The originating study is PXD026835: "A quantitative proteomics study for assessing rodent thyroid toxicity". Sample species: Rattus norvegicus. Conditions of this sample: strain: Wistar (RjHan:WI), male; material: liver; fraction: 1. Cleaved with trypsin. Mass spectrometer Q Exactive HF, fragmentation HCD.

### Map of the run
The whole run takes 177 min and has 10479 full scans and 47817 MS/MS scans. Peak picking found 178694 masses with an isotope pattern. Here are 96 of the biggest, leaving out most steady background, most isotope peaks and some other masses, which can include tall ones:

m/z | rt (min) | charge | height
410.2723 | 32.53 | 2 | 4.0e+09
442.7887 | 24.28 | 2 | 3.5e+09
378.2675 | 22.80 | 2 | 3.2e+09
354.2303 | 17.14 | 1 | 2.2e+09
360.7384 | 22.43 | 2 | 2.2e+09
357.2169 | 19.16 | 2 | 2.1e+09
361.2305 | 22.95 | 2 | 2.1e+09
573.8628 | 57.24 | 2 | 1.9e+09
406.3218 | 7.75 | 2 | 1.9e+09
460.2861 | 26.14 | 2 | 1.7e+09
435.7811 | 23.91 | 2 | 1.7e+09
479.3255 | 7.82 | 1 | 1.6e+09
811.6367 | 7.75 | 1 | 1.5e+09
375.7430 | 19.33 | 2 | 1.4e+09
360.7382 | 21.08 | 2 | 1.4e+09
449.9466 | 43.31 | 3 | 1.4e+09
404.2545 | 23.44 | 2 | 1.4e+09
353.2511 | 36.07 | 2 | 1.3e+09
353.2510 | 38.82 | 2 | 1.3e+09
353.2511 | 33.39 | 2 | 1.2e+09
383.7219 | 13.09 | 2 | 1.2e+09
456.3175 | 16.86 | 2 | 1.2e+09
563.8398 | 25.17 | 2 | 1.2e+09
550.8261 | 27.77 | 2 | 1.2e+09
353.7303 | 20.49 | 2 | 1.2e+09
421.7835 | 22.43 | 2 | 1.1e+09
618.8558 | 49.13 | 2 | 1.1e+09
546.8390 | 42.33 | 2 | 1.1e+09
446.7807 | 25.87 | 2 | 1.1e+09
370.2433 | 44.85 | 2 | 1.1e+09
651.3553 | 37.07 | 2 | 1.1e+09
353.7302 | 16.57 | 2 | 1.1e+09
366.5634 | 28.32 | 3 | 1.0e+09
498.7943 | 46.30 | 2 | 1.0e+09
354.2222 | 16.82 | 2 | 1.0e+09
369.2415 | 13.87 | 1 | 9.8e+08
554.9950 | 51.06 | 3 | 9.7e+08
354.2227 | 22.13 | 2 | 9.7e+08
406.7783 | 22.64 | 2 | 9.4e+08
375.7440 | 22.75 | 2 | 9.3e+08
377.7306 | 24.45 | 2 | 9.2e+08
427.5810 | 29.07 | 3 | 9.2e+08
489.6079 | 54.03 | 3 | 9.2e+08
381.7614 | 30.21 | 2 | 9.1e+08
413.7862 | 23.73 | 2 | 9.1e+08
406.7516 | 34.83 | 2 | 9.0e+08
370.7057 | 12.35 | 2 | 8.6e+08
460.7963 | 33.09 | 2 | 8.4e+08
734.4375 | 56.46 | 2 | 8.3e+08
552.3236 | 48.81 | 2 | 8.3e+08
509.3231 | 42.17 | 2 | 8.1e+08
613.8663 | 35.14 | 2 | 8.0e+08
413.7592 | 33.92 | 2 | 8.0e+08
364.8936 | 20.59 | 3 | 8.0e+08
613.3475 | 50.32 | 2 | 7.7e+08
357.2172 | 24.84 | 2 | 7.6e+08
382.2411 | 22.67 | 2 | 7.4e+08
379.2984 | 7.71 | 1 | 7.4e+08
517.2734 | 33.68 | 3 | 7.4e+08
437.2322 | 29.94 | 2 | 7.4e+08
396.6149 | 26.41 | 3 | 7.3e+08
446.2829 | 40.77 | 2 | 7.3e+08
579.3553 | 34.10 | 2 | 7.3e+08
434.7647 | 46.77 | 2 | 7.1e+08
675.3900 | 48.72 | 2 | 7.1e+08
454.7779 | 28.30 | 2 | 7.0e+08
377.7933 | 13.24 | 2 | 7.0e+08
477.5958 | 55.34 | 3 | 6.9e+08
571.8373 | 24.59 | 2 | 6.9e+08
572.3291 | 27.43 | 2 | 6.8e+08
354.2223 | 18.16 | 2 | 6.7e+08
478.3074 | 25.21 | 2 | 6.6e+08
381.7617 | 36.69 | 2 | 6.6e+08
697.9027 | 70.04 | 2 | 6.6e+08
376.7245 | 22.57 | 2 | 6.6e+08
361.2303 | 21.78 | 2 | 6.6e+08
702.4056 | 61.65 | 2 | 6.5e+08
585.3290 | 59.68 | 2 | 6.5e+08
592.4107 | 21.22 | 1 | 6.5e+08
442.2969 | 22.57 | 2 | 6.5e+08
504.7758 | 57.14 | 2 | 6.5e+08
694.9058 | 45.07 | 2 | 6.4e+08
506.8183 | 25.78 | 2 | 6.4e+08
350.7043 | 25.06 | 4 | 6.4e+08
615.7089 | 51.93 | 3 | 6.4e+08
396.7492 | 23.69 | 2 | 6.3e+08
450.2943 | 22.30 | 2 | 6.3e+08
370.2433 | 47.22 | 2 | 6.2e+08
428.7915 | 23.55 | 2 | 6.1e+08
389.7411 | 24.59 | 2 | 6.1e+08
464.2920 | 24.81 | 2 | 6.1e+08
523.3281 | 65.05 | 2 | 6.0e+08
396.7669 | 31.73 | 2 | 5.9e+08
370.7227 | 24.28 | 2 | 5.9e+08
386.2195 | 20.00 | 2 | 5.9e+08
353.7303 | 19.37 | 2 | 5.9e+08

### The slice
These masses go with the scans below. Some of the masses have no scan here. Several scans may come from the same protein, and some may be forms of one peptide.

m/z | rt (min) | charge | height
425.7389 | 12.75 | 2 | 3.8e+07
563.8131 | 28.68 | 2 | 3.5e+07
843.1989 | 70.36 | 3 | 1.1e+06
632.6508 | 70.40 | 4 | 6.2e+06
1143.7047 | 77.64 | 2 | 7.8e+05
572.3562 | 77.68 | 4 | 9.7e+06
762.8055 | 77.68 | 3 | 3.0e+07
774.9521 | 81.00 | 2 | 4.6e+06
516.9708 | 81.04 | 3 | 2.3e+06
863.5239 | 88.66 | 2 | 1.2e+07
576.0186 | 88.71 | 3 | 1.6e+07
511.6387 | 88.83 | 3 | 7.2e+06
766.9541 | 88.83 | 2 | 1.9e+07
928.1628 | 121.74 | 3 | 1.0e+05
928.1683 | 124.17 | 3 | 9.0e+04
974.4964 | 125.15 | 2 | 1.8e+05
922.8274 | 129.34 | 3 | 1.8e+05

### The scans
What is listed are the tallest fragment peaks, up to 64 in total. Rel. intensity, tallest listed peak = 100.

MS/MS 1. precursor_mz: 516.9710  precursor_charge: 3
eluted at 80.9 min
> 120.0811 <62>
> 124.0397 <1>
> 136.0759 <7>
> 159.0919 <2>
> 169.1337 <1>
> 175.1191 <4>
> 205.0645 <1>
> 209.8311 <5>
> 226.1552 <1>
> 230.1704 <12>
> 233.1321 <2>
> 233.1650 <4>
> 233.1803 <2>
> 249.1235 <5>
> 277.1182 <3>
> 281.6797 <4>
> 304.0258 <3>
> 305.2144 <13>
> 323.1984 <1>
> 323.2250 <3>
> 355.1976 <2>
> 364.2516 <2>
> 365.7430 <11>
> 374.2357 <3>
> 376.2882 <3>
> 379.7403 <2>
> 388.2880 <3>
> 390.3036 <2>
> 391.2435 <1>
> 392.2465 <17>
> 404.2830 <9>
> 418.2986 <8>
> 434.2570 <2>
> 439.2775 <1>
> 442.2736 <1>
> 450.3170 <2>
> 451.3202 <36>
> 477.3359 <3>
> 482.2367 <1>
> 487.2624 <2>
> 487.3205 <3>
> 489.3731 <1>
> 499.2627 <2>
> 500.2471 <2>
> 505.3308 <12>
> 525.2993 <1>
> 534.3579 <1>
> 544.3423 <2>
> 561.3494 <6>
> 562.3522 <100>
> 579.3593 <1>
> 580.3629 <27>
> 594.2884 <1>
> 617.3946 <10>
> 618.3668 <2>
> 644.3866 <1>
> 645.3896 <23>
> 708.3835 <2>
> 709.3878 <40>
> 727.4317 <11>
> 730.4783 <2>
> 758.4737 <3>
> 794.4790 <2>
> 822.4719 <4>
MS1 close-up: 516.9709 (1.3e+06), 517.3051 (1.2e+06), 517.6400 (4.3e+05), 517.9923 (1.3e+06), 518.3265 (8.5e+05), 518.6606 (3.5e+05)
Peak identities:
- y1, 451.32
- y2, 580.36
- y3, 727.43
- b1, 392.25
- b2, 505.33
- b3, 562.35
- b4, 709.39
- b5, 822.47
- y2-H2O++, 281.68
- b2-H2O, 487.32
- b3-H2O, 544.34
- b4-CH4SO, 645.39
- b5-CH4SO, 758.47
- a1, 364.25
- a2, 477.34
- a3, 534.36
- a5, 794.48
- int. GM[Oxidation], 205.06
- int. FE-CO, 249.12
- int. FE, 277.12
- immonium F, 120.08
- tag ion, 305.21
Leading candidate: [TMTpro]-SLGM[Oxidation]IFEK[TMTpro]
Confidence: very strong
Source protein: Ornithine transcarbamylase, mitochondrial (Otc, P00481)

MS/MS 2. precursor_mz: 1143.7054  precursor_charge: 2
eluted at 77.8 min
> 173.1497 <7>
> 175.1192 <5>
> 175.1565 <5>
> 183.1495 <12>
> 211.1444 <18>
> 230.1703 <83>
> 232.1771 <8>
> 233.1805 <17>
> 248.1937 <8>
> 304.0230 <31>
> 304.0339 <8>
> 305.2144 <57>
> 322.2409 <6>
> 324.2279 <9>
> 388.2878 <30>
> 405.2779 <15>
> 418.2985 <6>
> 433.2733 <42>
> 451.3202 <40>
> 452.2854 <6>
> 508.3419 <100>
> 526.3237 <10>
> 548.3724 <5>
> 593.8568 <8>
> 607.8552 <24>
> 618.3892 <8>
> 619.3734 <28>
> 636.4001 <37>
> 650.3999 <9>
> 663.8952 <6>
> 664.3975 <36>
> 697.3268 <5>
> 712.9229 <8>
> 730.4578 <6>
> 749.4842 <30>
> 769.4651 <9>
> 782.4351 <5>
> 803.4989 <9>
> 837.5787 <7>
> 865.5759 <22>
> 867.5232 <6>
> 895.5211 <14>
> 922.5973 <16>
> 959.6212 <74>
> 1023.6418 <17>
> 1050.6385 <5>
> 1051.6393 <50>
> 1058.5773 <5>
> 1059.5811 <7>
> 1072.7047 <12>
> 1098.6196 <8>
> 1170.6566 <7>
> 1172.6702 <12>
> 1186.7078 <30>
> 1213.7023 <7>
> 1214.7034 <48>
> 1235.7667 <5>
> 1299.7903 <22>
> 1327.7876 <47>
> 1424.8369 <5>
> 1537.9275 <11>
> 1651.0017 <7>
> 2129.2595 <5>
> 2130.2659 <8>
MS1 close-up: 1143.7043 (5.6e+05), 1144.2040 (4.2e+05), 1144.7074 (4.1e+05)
Peak identities:
- y1, 451.32
- y2, 508.34
- y3, 636.40
- y4, 749.48
- y6, 959.62
- y7, 1072.70
- y8, 1235.77
- y8++, 618.39
- b1, 433.27
- b2, 865.58
- b3, 922.60
- b4, 1051.64
- b5, 1214.70
- b6, 1327.79
- b6++, 664.40
- b7, 1424.84
- b7++, 712.92
- b8, 1537.93
- b8++, 769.47
- b9, 1651.00
- y3-NH3, 619.37
- a1, 405.28
- a2, 837.58
- a4, 1023.64
- a5, 1186.71
- a6, 1299.79
- int. LP-CO, 183.15
- int. LP, 211.14
- int. LPL, 324.23
- int. PLLQ, 452.29
- int. K[TMTpro]GEY, 782.44
- tag ion, 305.21
Leading candidate: [TMTpro]-QK[TMTpro]GEYLPLLQGK[TMTpro]
Confidence: very strong
Source protein: Ornithine transcarbamylase, mitochondrial (Otc, P00481)

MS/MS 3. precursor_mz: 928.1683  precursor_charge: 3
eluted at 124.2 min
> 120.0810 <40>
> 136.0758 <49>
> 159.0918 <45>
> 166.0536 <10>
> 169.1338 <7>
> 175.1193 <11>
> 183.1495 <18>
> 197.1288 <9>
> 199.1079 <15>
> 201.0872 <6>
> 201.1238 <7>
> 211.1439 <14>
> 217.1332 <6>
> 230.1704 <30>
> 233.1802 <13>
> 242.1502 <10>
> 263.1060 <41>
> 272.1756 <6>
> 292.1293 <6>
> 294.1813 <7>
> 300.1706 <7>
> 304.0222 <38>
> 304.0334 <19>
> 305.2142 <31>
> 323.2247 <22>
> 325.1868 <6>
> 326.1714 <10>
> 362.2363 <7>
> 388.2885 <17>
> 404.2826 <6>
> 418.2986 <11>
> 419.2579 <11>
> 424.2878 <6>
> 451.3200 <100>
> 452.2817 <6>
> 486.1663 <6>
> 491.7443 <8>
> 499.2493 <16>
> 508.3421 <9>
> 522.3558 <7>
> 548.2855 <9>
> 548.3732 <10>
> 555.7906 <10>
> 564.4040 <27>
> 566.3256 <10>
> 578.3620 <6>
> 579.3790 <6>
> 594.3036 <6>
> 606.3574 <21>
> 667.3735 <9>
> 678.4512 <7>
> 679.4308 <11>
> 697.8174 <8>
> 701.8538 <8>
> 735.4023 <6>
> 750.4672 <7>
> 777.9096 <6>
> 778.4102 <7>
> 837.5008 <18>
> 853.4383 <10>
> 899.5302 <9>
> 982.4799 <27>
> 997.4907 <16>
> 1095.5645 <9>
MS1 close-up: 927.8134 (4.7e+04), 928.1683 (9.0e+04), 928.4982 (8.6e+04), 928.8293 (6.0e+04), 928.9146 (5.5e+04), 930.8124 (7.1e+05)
Peak identities:
- y1, 451.32
- y2, 564.40
- y3, 679.43
- y4, 750.47
- y5, 837.50
- b1, 419.26
- b2, 566.33
- b3, 667.37
- b5, 853.44
- b6, 982.48
- b7, 1095.56
- immonium F, 120.08
- immonium Y, 136.08
- immonium W, 159.09
- tag ion, 305.21
Leading candidate: [TMTpro]-NFTGEEIQYM[Oxidation]LWLSADLK[TMTpro]
Confidence: strong
Source protein: Ornithine transcarbamylase, mitochondrial (Otc, P00481)

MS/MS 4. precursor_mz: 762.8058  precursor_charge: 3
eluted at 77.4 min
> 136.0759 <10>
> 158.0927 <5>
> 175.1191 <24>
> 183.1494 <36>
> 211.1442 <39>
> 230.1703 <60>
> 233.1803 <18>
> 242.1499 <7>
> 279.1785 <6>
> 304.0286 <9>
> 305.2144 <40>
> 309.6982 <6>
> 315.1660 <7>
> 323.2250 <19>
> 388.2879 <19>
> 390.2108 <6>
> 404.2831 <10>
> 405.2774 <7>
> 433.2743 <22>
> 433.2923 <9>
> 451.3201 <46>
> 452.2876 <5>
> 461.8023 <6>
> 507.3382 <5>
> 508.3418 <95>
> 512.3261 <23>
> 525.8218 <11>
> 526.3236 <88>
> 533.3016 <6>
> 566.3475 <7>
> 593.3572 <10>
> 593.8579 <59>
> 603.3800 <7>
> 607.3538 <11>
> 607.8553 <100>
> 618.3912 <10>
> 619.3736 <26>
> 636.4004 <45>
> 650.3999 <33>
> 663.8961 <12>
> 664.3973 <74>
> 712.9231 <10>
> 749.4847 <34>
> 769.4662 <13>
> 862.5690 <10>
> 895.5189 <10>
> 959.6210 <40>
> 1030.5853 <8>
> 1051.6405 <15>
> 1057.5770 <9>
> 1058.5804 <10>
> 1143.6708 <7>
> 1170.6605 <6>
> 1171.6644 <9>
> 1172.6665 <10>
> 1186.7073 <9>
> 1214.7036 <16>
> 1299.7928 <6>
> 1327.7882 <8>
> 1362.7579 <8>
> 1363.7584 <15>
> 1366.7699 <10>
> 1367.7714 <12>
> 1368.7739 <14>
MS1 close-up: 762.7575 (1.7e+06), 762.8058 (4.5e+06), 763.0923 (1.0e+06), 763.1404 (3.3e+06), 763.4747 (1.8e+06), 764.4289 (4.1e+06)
Same neutral mass as scan 2, in a different charge state and at about the same time. The peaks in common include that scan's b7++, b8++, y1, y2, y3, y4, y6 and y8++.
Peak identities:
- y1, 451.32
- y2, 508.34
- y3, 636.40
- y4, 749.48
- y5, 862.57
- y6, 959.62
- y8++, 618.39
- b1, 433.27
- b2++, 433.29
- b3++, 461.80
- b4, 1051.64
- b4++, 526.32
- b5, 1214.70
- b5++, 607.86
- b6, 1327.79
- b6++, 664.40
- b7++, 712.92
- b8++, 769.47
- y3-NH3, 619.37
- a1, 405.28
- a5, 1186.71
- a6, 1299.79
- int. LP-CO, 183.15
- int. LP, 211.14
- int. LQ, 242.15
- int. PLLQ, 452.29
- immonium Y, 136.08
- tag ion, 305.21
Leading candidate: [TMTpro]-QK[TMTpro]GEYLPLLQGK[TMTpro]
Confidence: very strong
Source protein: Ornithine transcarbamylase, mitochondrial (Otc, P00481)

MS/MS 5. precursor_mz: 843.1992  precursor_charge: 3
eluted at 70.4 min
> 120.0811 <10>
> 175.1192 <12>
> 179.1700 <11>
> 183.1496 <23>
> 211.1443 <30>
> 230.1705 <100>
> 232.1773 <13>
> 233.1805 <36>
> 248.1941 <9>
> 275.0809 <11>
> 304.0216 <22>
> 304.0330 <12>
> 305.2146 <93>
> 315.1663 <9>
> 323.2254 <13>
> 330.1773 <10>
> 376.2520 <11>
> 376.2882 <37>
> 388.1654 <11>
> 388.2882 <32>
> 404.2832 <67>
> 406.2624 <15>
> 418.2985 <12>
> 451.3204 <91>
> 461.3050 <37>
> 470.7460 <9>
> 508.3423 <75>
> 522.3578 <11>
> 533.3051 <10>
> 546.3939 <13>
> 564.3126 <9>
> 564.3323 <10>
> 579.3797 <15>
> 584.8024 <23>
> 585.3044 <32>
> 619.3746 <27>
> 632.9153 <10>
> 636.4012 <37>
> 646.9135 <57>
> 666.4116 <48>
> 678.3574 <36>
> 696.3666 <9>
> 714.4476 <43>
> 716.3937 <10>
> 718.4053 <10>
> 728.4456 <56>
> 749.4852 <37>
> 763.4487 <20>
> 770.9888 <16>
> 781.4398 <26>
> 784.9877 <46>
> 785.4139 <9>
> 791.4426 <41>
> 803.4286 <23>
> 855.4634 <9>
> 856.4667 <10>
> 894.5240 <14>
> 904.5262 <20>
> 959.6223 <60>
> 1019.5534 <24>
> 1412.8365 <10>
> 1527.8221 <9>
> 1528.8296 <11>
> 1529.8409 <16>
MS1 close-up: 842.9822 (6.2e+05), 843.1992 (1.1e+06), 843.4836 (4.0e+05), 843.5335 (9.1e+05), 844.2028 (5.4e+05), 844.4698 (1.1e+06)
Against scan 2, this peptide measures about 241.18 Da heavier. Shared peaks include that scan's y1, y2, y3, y4 and y6. Moved by the same mass, divided by the ion's charge: that scan's b6++ to 784.99 (b8++ here).
Peak identities:
- y1, 451.32
- y2, 508.34
- y3, 636.40
- y4, 749.49
- y6, 959.62
- b2, 546.39
- b6++, 646.91
- b7++, 728.45
- b8++, 784.99
- y3-NH3, 619.37
- tag ion, 305.21
Leading candidate: IK[TMTpro]QK[TMTpro]GEYLPLLQGK[TMTpro]
Confidence: very strong
Source protein: Ornithine transcarbamylase, mitochondrial (Otc, P00481)

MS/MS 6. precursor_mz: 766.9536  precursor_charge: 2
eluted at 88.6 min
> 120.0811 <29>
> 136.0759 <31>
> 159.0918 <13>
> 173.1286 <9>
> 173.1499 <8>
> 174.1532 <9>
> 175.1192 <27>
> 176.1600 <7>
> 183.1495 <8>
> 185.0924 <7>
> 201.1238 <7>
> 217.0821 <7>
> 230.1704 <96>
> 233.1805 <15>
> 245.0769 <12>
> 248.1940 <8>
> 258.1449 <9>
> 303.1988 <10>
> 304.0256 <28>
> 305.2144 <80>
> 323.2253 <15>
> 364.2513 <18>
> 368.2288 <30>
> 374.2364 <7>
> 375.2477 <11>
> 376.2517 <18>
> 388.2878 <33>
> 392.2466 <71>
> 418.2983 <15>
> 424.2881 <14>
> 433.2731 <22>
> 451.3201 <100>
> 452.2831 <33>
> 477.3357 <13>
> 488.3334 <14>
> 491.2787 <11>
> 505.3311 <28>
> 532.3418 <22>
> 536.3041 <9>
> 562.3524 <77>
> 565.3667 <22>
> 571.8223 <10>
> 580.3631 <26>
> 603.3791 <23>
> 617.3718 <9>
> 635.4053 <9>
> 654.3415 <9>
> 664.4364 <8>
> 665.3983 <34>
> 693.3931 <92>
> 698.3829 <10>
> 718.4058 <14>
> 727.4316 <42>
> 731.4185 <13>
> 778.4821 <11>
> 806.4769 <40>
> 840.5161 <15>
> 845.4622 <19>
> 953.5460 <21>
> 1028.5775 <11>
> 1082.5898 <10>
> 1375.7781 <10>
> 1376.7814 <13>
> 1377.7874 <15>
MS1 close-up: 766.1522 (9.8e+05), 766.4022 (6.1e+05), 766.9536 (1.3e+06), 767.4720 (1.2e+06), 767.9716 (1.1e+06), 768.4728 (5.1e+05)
Against scan 1, the neutral mass is about 16.00 Da lighter. The peaks in common include scan 1's b1, b2, b3, y1, y2 and y3. Moved by the same mass: scan 1's b4 to 693.39, b5 to 806.48.
Peak identities:
- y1, 451.32
- y2, 580.36
- y3, 727.43
- y4, 840.52
- y6, 1028.58
- b1, 392.25
- b2, 505.33
- b3, 562.35
- b4, 693.39
- b5, 806.48
- b6, 953.55
- b7, 1082.59
- a1, 364.25
- a2, 477.34
- a4, 665.40
- a5, 778.48
- immonium F, 120.08
- tag ion, 305.21
Leading candidate: [TMTpro]-SLGMIFEK[TMTpro]
Confidence: very strong
Source protein: Ornithine transcarbamylase, mitochondrial (Otc, P00481)

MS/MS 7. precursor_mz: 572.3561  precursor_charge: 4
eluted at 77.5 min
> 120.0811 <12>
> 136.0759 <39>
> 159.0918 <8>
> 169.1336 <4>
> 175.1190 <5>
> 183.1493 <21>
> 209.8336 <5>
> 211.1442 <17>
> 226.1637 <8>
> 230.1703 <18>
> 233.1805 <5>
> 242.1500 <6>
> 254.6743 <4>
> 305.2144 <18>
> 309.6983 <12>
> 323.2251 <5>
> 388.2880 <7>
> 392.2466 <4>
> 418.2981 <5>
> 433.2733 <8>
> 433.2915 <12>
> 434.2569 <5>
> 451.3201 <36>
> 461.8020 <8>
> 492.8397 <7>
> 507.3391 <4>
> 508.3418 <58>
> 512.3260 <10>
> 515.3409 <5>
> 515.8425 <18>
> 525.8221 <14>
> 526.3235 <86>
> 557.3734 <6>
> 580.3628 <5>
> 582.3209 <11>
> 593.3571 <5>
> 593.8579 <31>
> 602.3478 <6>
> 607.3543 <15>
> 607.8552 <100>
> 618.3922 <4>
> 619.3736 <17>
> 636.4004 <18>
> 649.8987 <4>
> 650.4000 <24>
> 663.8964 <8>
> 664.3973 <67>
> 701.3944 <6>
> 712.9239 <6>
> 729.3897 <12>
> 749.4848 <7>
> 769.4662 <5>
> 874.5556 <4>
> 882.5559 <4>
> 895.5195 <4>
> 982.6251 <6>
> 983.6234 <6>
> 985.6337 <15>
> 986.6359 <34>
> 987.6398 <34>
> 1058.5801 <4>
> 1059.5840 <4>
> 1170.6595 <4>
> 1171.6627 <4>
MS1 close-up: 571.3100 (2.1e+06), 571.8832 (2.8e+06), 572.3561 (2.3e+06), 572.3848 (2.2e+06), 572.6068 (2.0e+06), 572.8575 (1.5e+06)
The same neutral mass as scan 4, in a different charge state and at about the same time. Recurring here: scan 4's b6++, b7++, b8++, y1, y2, y3, y4 and y8++.
Peak identities:
- y1, 451.32
- y1++, 226.16
- y2, 508.34
- y2++, 254.67
- y3, 636.40
- y4, 749.48
- y8++, 618.39
- b1, 433.27
- b2++, 433.29
- b3++, 461.80
- b4++, 526.32
- b5++, 607.86
- b6++, 664.40
- b7++, 712.92
- b8++, 769.47
- y3-NH3, 619.37
- int. LP-CO, 183.15
- int. LP, 211.14
- int. LQ, 242.15
- immonium Y, 136.08
- tag ion, 305.21
Leading candidate: [TMTpro]-QK[TMTpro]GEYLPLLQGK[TMTpro]
Confidence: very strong
Source protein: Ornithine transcarbamylase, mitochondrial (Otc, P00481)

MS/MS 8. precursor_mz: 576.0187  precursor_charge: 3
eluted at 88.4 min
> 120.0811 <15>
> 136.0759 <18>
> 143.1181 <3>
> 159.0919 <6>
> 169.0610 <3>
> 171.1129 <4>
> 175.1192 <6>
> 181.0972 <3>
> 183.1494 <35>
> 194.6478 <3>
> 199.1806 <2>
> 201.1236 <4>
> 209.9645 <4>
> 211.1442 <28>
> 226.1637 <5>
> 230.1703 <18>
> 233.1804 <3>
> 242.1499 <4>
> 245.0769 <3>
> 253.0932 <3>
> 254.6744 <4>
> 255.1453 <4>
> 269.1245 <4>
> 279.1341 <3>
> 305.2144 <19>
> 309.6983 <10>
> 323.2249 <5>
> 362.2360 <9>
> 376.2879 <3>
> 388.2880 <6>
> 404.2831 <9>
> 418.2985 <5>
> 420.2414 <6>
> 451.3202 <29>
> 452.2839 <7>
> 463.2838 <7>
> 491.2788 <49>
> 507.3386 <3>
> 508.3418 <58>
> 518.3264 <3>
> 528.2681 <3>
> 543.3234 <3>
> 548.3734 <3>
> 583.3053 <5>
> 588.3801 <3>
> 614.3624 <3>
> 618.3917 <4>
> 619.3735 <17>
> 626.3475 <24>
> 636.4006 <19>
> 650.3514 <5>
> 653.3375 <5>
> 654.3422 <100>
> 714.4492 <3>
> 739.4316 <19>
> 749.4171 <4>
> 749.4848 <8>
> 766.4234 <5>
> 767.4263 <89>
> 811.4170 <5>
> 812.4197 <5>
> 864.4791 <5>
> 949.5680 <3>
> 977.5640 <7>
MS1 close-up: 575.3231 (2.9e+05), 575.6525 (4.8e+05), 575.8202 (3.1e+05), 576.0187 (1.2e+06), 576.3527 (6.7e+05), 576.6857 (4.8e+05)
Compared with scan 7, this peptide measures about 560.36 Da lighter. The peaks in common include scan 7's y1, y1++, y2, y2++, y3, y4 and y8++.
Peak identities:
- y1, 451.32
- y1++, 226.16
- y2, 508.34
- y2++, 254.67
- y3, 636.40
- y4, 749.48
- y8++, 618.39
- b1, 362.24
- b2, 491.28
- b3, 654.34
- b4, 767.43
- b5, 864.48
- b6, 977.56
- y3-NH3, 619.37
- b4-H2O, 749.42
- a2, 463.28
- a3, 626.35
- a4, 739.43
- a6, 949.57
- int. LP-CO, 183.15
- int. LP, 211.14
- int. LQ, 242.15
- int. PLLQ, 452.28
- immonium Y, 136.08
- tag ion, 305.21
Leading candidate: [TMTpro]-GEYLPLLQGK[TMTpro]
Confidence: very strong
Source protein: Ornithine transcarbamylase, mitochondrial (Otc, P00481)

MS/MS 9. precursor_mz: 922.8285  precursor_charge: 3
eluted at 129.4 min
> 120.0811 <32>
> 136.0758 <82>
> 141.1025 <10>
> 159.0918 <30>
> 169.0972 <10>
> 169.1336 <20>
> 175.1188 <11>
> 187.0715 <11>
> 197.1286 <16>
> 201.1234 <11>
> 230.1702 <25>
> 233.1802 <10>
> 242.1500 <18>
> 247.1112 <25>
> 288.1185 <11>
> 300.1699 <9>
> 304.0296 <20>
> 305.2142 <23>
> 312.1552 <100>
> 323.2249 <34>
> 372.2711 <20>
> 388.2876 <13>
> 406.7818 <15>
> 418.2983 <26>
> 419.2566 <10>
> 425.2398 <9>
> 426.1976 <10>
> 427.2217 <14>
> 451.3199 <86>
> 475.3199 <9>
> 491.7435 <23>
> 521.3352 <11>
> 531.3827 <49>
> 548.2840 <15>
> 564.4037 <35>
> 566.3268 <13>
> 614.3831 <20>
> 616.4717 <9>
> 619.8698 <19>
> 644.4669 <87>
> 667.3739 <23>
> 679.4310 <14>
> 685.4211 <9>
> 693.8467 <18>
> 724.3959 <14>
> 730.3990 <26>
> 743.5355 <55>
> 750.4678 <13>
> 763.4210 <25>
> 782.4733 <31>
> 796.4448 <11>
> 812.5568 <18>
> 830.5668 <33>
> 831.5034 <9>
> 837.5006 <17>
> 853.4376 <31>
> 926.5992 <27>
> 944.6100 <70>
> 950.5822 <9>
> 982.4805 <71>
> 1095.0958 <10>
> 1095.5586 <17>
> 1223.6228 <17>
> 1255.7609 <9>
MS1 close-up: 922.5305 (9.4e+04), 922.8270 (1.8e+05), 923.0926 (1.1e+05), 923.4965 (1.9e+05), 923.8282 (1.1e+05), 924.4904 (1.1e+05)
Against scan 3, this peptide measures about 16.02 Da lighter. Recurring here: scan 3's b5, b6, b7, y1, y2, y3, y4 and y5.
Peak identities:
- y1, 451.32
- y2, 564.40
- y3, 679.43
- y4, 750.47
- y5, 837.50
- y6, 950.58
- b1, 419.26
- b2, 566.33
- b3, 667.37
- b4, 724.40
- b5, 853.44
- b6, 982.48
- b7, 1095.56
- b8, 1223.62
- y10-H2O++, 763.42
- int. TGE, 288.12
- immonium F, 120.08
- immonium Y, 136.08
- immonium W, 159.09
- tag ion, 305.21
Leading candidate: [TMTpro]-NFTGEEIQYMLWLSADLK[TMTpro]
Confidence: very strong
Source protein: Ornithine transcarbamylase, mitochondrial (Otc, P00481)

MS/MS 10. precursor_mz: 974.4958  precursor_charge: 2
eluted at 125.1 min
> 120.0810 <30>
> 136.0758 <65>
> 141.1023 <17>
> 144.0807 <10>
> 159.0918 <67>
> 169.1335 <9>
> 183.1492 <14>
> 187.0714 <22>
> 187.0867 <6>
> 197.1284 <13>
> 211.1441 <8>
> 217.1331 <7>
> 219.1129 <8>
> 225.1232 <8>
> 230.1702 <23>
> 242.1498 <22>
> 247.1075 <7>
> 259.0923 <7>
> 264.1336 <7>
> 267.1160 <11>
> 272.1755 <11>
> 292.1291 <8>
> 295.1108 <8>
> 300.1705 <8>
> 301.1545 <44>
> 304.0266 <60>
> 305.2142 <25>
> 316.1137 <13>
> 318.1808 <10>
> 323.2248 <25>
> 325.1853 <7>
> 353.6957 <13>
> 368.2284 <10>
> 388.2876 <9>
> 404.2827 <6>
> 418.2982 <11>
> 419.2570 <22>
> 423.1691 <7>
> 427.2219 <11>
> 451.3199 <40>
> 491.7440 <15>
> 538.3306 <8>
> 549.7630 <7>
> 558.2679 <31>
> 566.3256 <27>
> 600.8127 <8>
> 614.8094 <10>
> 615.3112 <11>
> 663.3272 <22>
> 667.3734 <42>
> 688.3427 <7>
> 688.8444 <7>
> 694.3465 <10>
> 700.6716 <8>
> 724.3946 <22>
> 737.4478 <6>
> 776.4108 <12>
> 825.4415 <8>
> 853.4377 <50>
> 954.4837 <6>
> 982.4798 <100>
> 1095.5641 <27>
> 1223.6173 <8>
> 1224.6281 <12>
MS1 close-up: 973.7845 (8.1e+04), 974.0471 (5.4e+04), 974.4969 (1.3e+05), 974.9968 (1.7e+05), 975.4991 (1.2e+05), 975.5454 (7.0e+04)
Compared with scan 9, the neutral mass is about 818.49 Da lighter. Recurring here: scan 9's b1, b2, b3, b4, b5, b6, b7 and b8.
Peak identities:
- y2, 318.18
- b1, 419.26
- b2, 566.33
- b3, 667.37
- b4, 724.39
- b5, 853.44
- b6, 982.48
- b7, 1095.56
- b8, 1223.62
- y2-H2O, 300.17
- a2, 538.33
- a5, 825.44
- a6, 954.48
- int. GE, 187.07
- int. IQ, 242.15
- int. EE, 259.09
- int. QY-CO, 264.13
- int. YM-CO, 267.12
- int. QY, 292.13
- int. YM, 295.11
- int. GEE, 316.11
- int. QYM, 423.17
- immonium F, 120.08
- immonium Y, 136.08
- immonium W, 159.09
- tag ion, 305.21
- b8 isotope, 1224.63
Leading candidate: [TMTpro]-NFTGEEIQYMLWL
Confidence: very strong
Source protein: Ornithine transcarbamylase, mitochondrial (Otc, P00481)

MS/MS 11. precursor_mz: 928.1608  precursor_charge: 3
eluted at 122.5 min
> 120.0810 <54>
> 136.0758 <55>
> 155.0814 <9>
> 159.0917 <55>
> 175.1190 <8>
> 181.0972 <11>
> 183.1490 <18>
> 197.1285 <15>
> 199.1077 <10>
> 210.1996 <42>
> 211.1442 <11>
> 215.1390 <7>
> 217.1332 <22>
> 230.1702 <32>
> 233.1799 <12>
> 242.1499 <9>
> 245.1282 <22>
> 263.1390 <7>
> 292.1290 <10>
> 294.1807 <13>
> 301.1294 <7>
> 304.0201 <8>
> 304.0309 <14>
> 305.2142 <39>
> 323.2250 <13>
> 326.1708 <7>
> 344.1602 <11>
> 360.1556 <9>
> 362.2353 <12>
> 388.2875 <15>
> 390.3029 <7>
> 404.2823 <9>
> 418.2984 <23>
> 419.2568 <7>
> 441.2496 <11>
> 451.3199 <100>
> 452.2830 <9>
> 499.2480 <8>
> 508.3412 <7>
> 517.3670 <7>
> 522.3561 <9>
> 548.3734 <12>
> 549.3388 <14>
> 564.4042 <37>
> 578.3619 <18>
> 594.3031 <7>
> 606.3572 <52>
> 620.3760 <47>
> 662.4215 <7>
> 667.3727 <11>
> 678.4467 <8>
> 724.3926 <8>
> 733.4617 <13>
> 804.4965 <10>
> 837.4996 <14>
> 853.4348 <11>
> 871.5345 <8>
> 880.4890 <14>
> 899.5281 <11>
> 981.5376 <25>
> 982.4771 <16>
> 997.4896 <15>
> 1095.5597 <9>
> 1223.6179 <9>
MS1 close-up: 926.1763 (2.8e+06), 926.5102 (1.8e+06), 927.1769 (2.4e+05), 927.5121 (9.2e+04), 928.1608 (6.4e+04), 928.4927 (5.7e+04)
The same precursor as scan 3, but 2 min earlier. Shared peaks include scan 3's b1, b3, b5, b6, b7, y1, y2 and y5.
Peak identities:
- y1, 451.32
- y2, 564.40
- y5, 837.50
- b1, 419.26
- b3, 667.37
- b4, 724.39
- b5, 853.43
- b6, 982.48
- b7, 1095.56
- b8, 1223.62
- immonium F, 120.08
- immonium Y, 136.08
- immonium W, 159.09
- tag ion, 305.21
Leading candidate: [TMTpro]-NFTGEEIQYM[Oxidation]LWLSADLK[TMTpro]
Confidence: very strong
Source protein: Ornithine transcarbamylase, mitochondrial (Otc, P00481)

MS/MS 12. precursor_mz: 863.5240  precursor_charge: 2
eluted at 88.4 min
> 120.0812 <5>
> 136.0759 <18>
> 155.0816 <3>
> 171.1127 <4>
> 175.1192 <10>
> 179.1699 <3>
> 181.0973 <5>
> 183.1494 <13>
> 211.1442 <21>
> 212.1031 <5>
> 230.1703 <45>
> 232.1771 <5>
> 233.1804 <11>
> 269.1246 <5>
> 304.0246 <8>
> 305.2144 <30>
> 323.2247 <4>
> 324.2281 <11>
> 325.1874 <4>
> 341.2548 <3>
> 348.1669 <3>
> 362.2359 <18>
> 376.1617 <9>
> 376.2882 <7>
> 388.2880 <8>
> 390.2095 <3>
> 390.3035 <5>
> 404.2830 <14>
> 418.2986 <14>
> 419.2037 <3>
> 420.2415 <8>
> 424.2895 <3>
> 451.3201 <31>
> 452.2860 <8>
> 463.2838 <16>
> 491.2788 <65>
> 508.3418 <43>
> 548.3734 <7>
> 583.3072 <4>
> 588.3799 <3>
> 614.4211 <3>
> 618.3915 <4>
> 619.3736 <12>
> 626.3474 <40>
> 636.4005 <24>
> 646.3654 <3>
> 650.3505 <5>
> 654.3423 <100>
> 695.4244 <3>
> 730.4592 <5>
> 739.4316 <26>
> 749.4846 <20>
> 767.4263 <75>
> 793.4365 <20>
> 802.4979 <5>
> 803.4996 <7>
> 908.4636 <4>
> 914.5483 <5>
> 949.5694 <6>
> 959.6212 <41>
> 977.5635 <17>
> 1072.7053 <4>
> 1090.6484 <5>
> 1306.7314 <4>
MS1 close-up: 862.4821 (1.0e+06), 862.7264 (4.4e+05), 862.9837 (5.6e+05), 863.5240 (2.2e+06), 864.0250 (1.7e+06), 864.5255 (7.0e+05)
The same neutral mass as scan 8, in a different charge state and at about the same time. The peaks in common include scan 8's b3, b4, b6, y1, y2, y3, y4 and y8++.
Peak identities:
- y1, 451.32
- y2, 508.34
- y3, 636.40
- y4, 749.48
- y6, 959.62
- y7, 1072.71
- y8++, 618.39
- b1, 362.24
- b2, 491.28
- b3, 654.34
- b4, 767.43
- b6, 977.56
- b7, 1090.65
- y3-NH3, 619.37
- a2, 463.28
- a3, 626.35
- a4, 739.43
- a6, 949.57
- int. LP-CO, 183.15
- int. LP, 211.14
- int. LPL, 324.23
- int. PLLQ, 452.29
- immonium Y, 136.08
- tag ion, 305.21
Leading candidate: [TMTpro]-GEYLPLLQGK[TMTpro]
Confidence: very strong
Source protein: Ornithine transcarbamylase, mitochondrial (Otc, P00481)

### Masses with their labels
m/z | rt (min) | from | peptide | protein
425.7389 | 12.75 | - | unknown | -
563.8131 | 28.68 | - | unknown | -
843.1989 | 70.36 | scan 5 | IK[TMTpro]QK[TMTpro]GEYLPLLQGK[TMTpro] | Otc
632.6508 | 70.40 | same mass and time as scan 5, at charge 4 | IK[TMTpro]QK[TMTpro]GEYLPLLQGK[TMTpro] | Otc
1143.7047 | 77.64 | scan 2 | [TMTpro]-QK[TMTpro]GEYLPLLQGK[TMTpro] | Otc
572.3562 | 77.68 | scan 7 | [TMTpro]-QK[TMTpro]GEYLPLLQGK[TMTpro] | Otc
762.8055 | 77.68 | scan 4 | [TMTpro]-QK[TMTpro]GEYLPLLQGK[TMTpro] | Otc
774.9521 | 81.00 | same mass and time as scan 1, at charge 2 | [TMTpro]-SLGM[Oxidation]IFEK[TMTpro] | Otc
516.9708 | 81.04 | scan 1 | [TMTpro]-SLGM[Oxidation]IFEK[TMTpro] | Otc
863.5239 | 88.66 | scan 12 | [TMTpro]-GEYLPLLQGK[TMTpro] | Otc
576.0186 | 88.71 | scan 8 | [TMTpro]-GEYLPLLQGK[TMTpro] | Otc
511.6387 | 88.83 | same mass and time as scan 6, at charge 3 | [TMTpro]-SLGMIFEK[TMTpro] | Otc
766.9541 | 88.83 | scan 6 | [TMTpro]-SLGMIFEK[TMTpro] | Otc
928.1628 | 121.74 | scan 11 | [TMTpro]-NFTGEEIQYM[Oxidation]LWLSADLK[TMTpro] | Otc
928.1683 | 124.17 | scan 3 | [TMTpro]-NFTGEEIQYM[Oxidation]LWLSADLK[TMTpro] | Otc
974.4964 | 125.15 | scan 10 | [TMTpro]-NFTGEEIQYMLWL | Otc
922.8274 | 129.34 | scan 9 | [TMTpro]-NFTGEEIQYMLWLSADLK[TMTpro] | Otc

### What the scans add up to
- Scans 1, 2, 3, 4, 5, 6, 7, 8, 9, 10, 11 and 12: 6 peptides of Ornithine transcarbamylase, mitochondrial (Otc, P00481). These scans cover residues 47-64 and 67-88 of its 354 residues.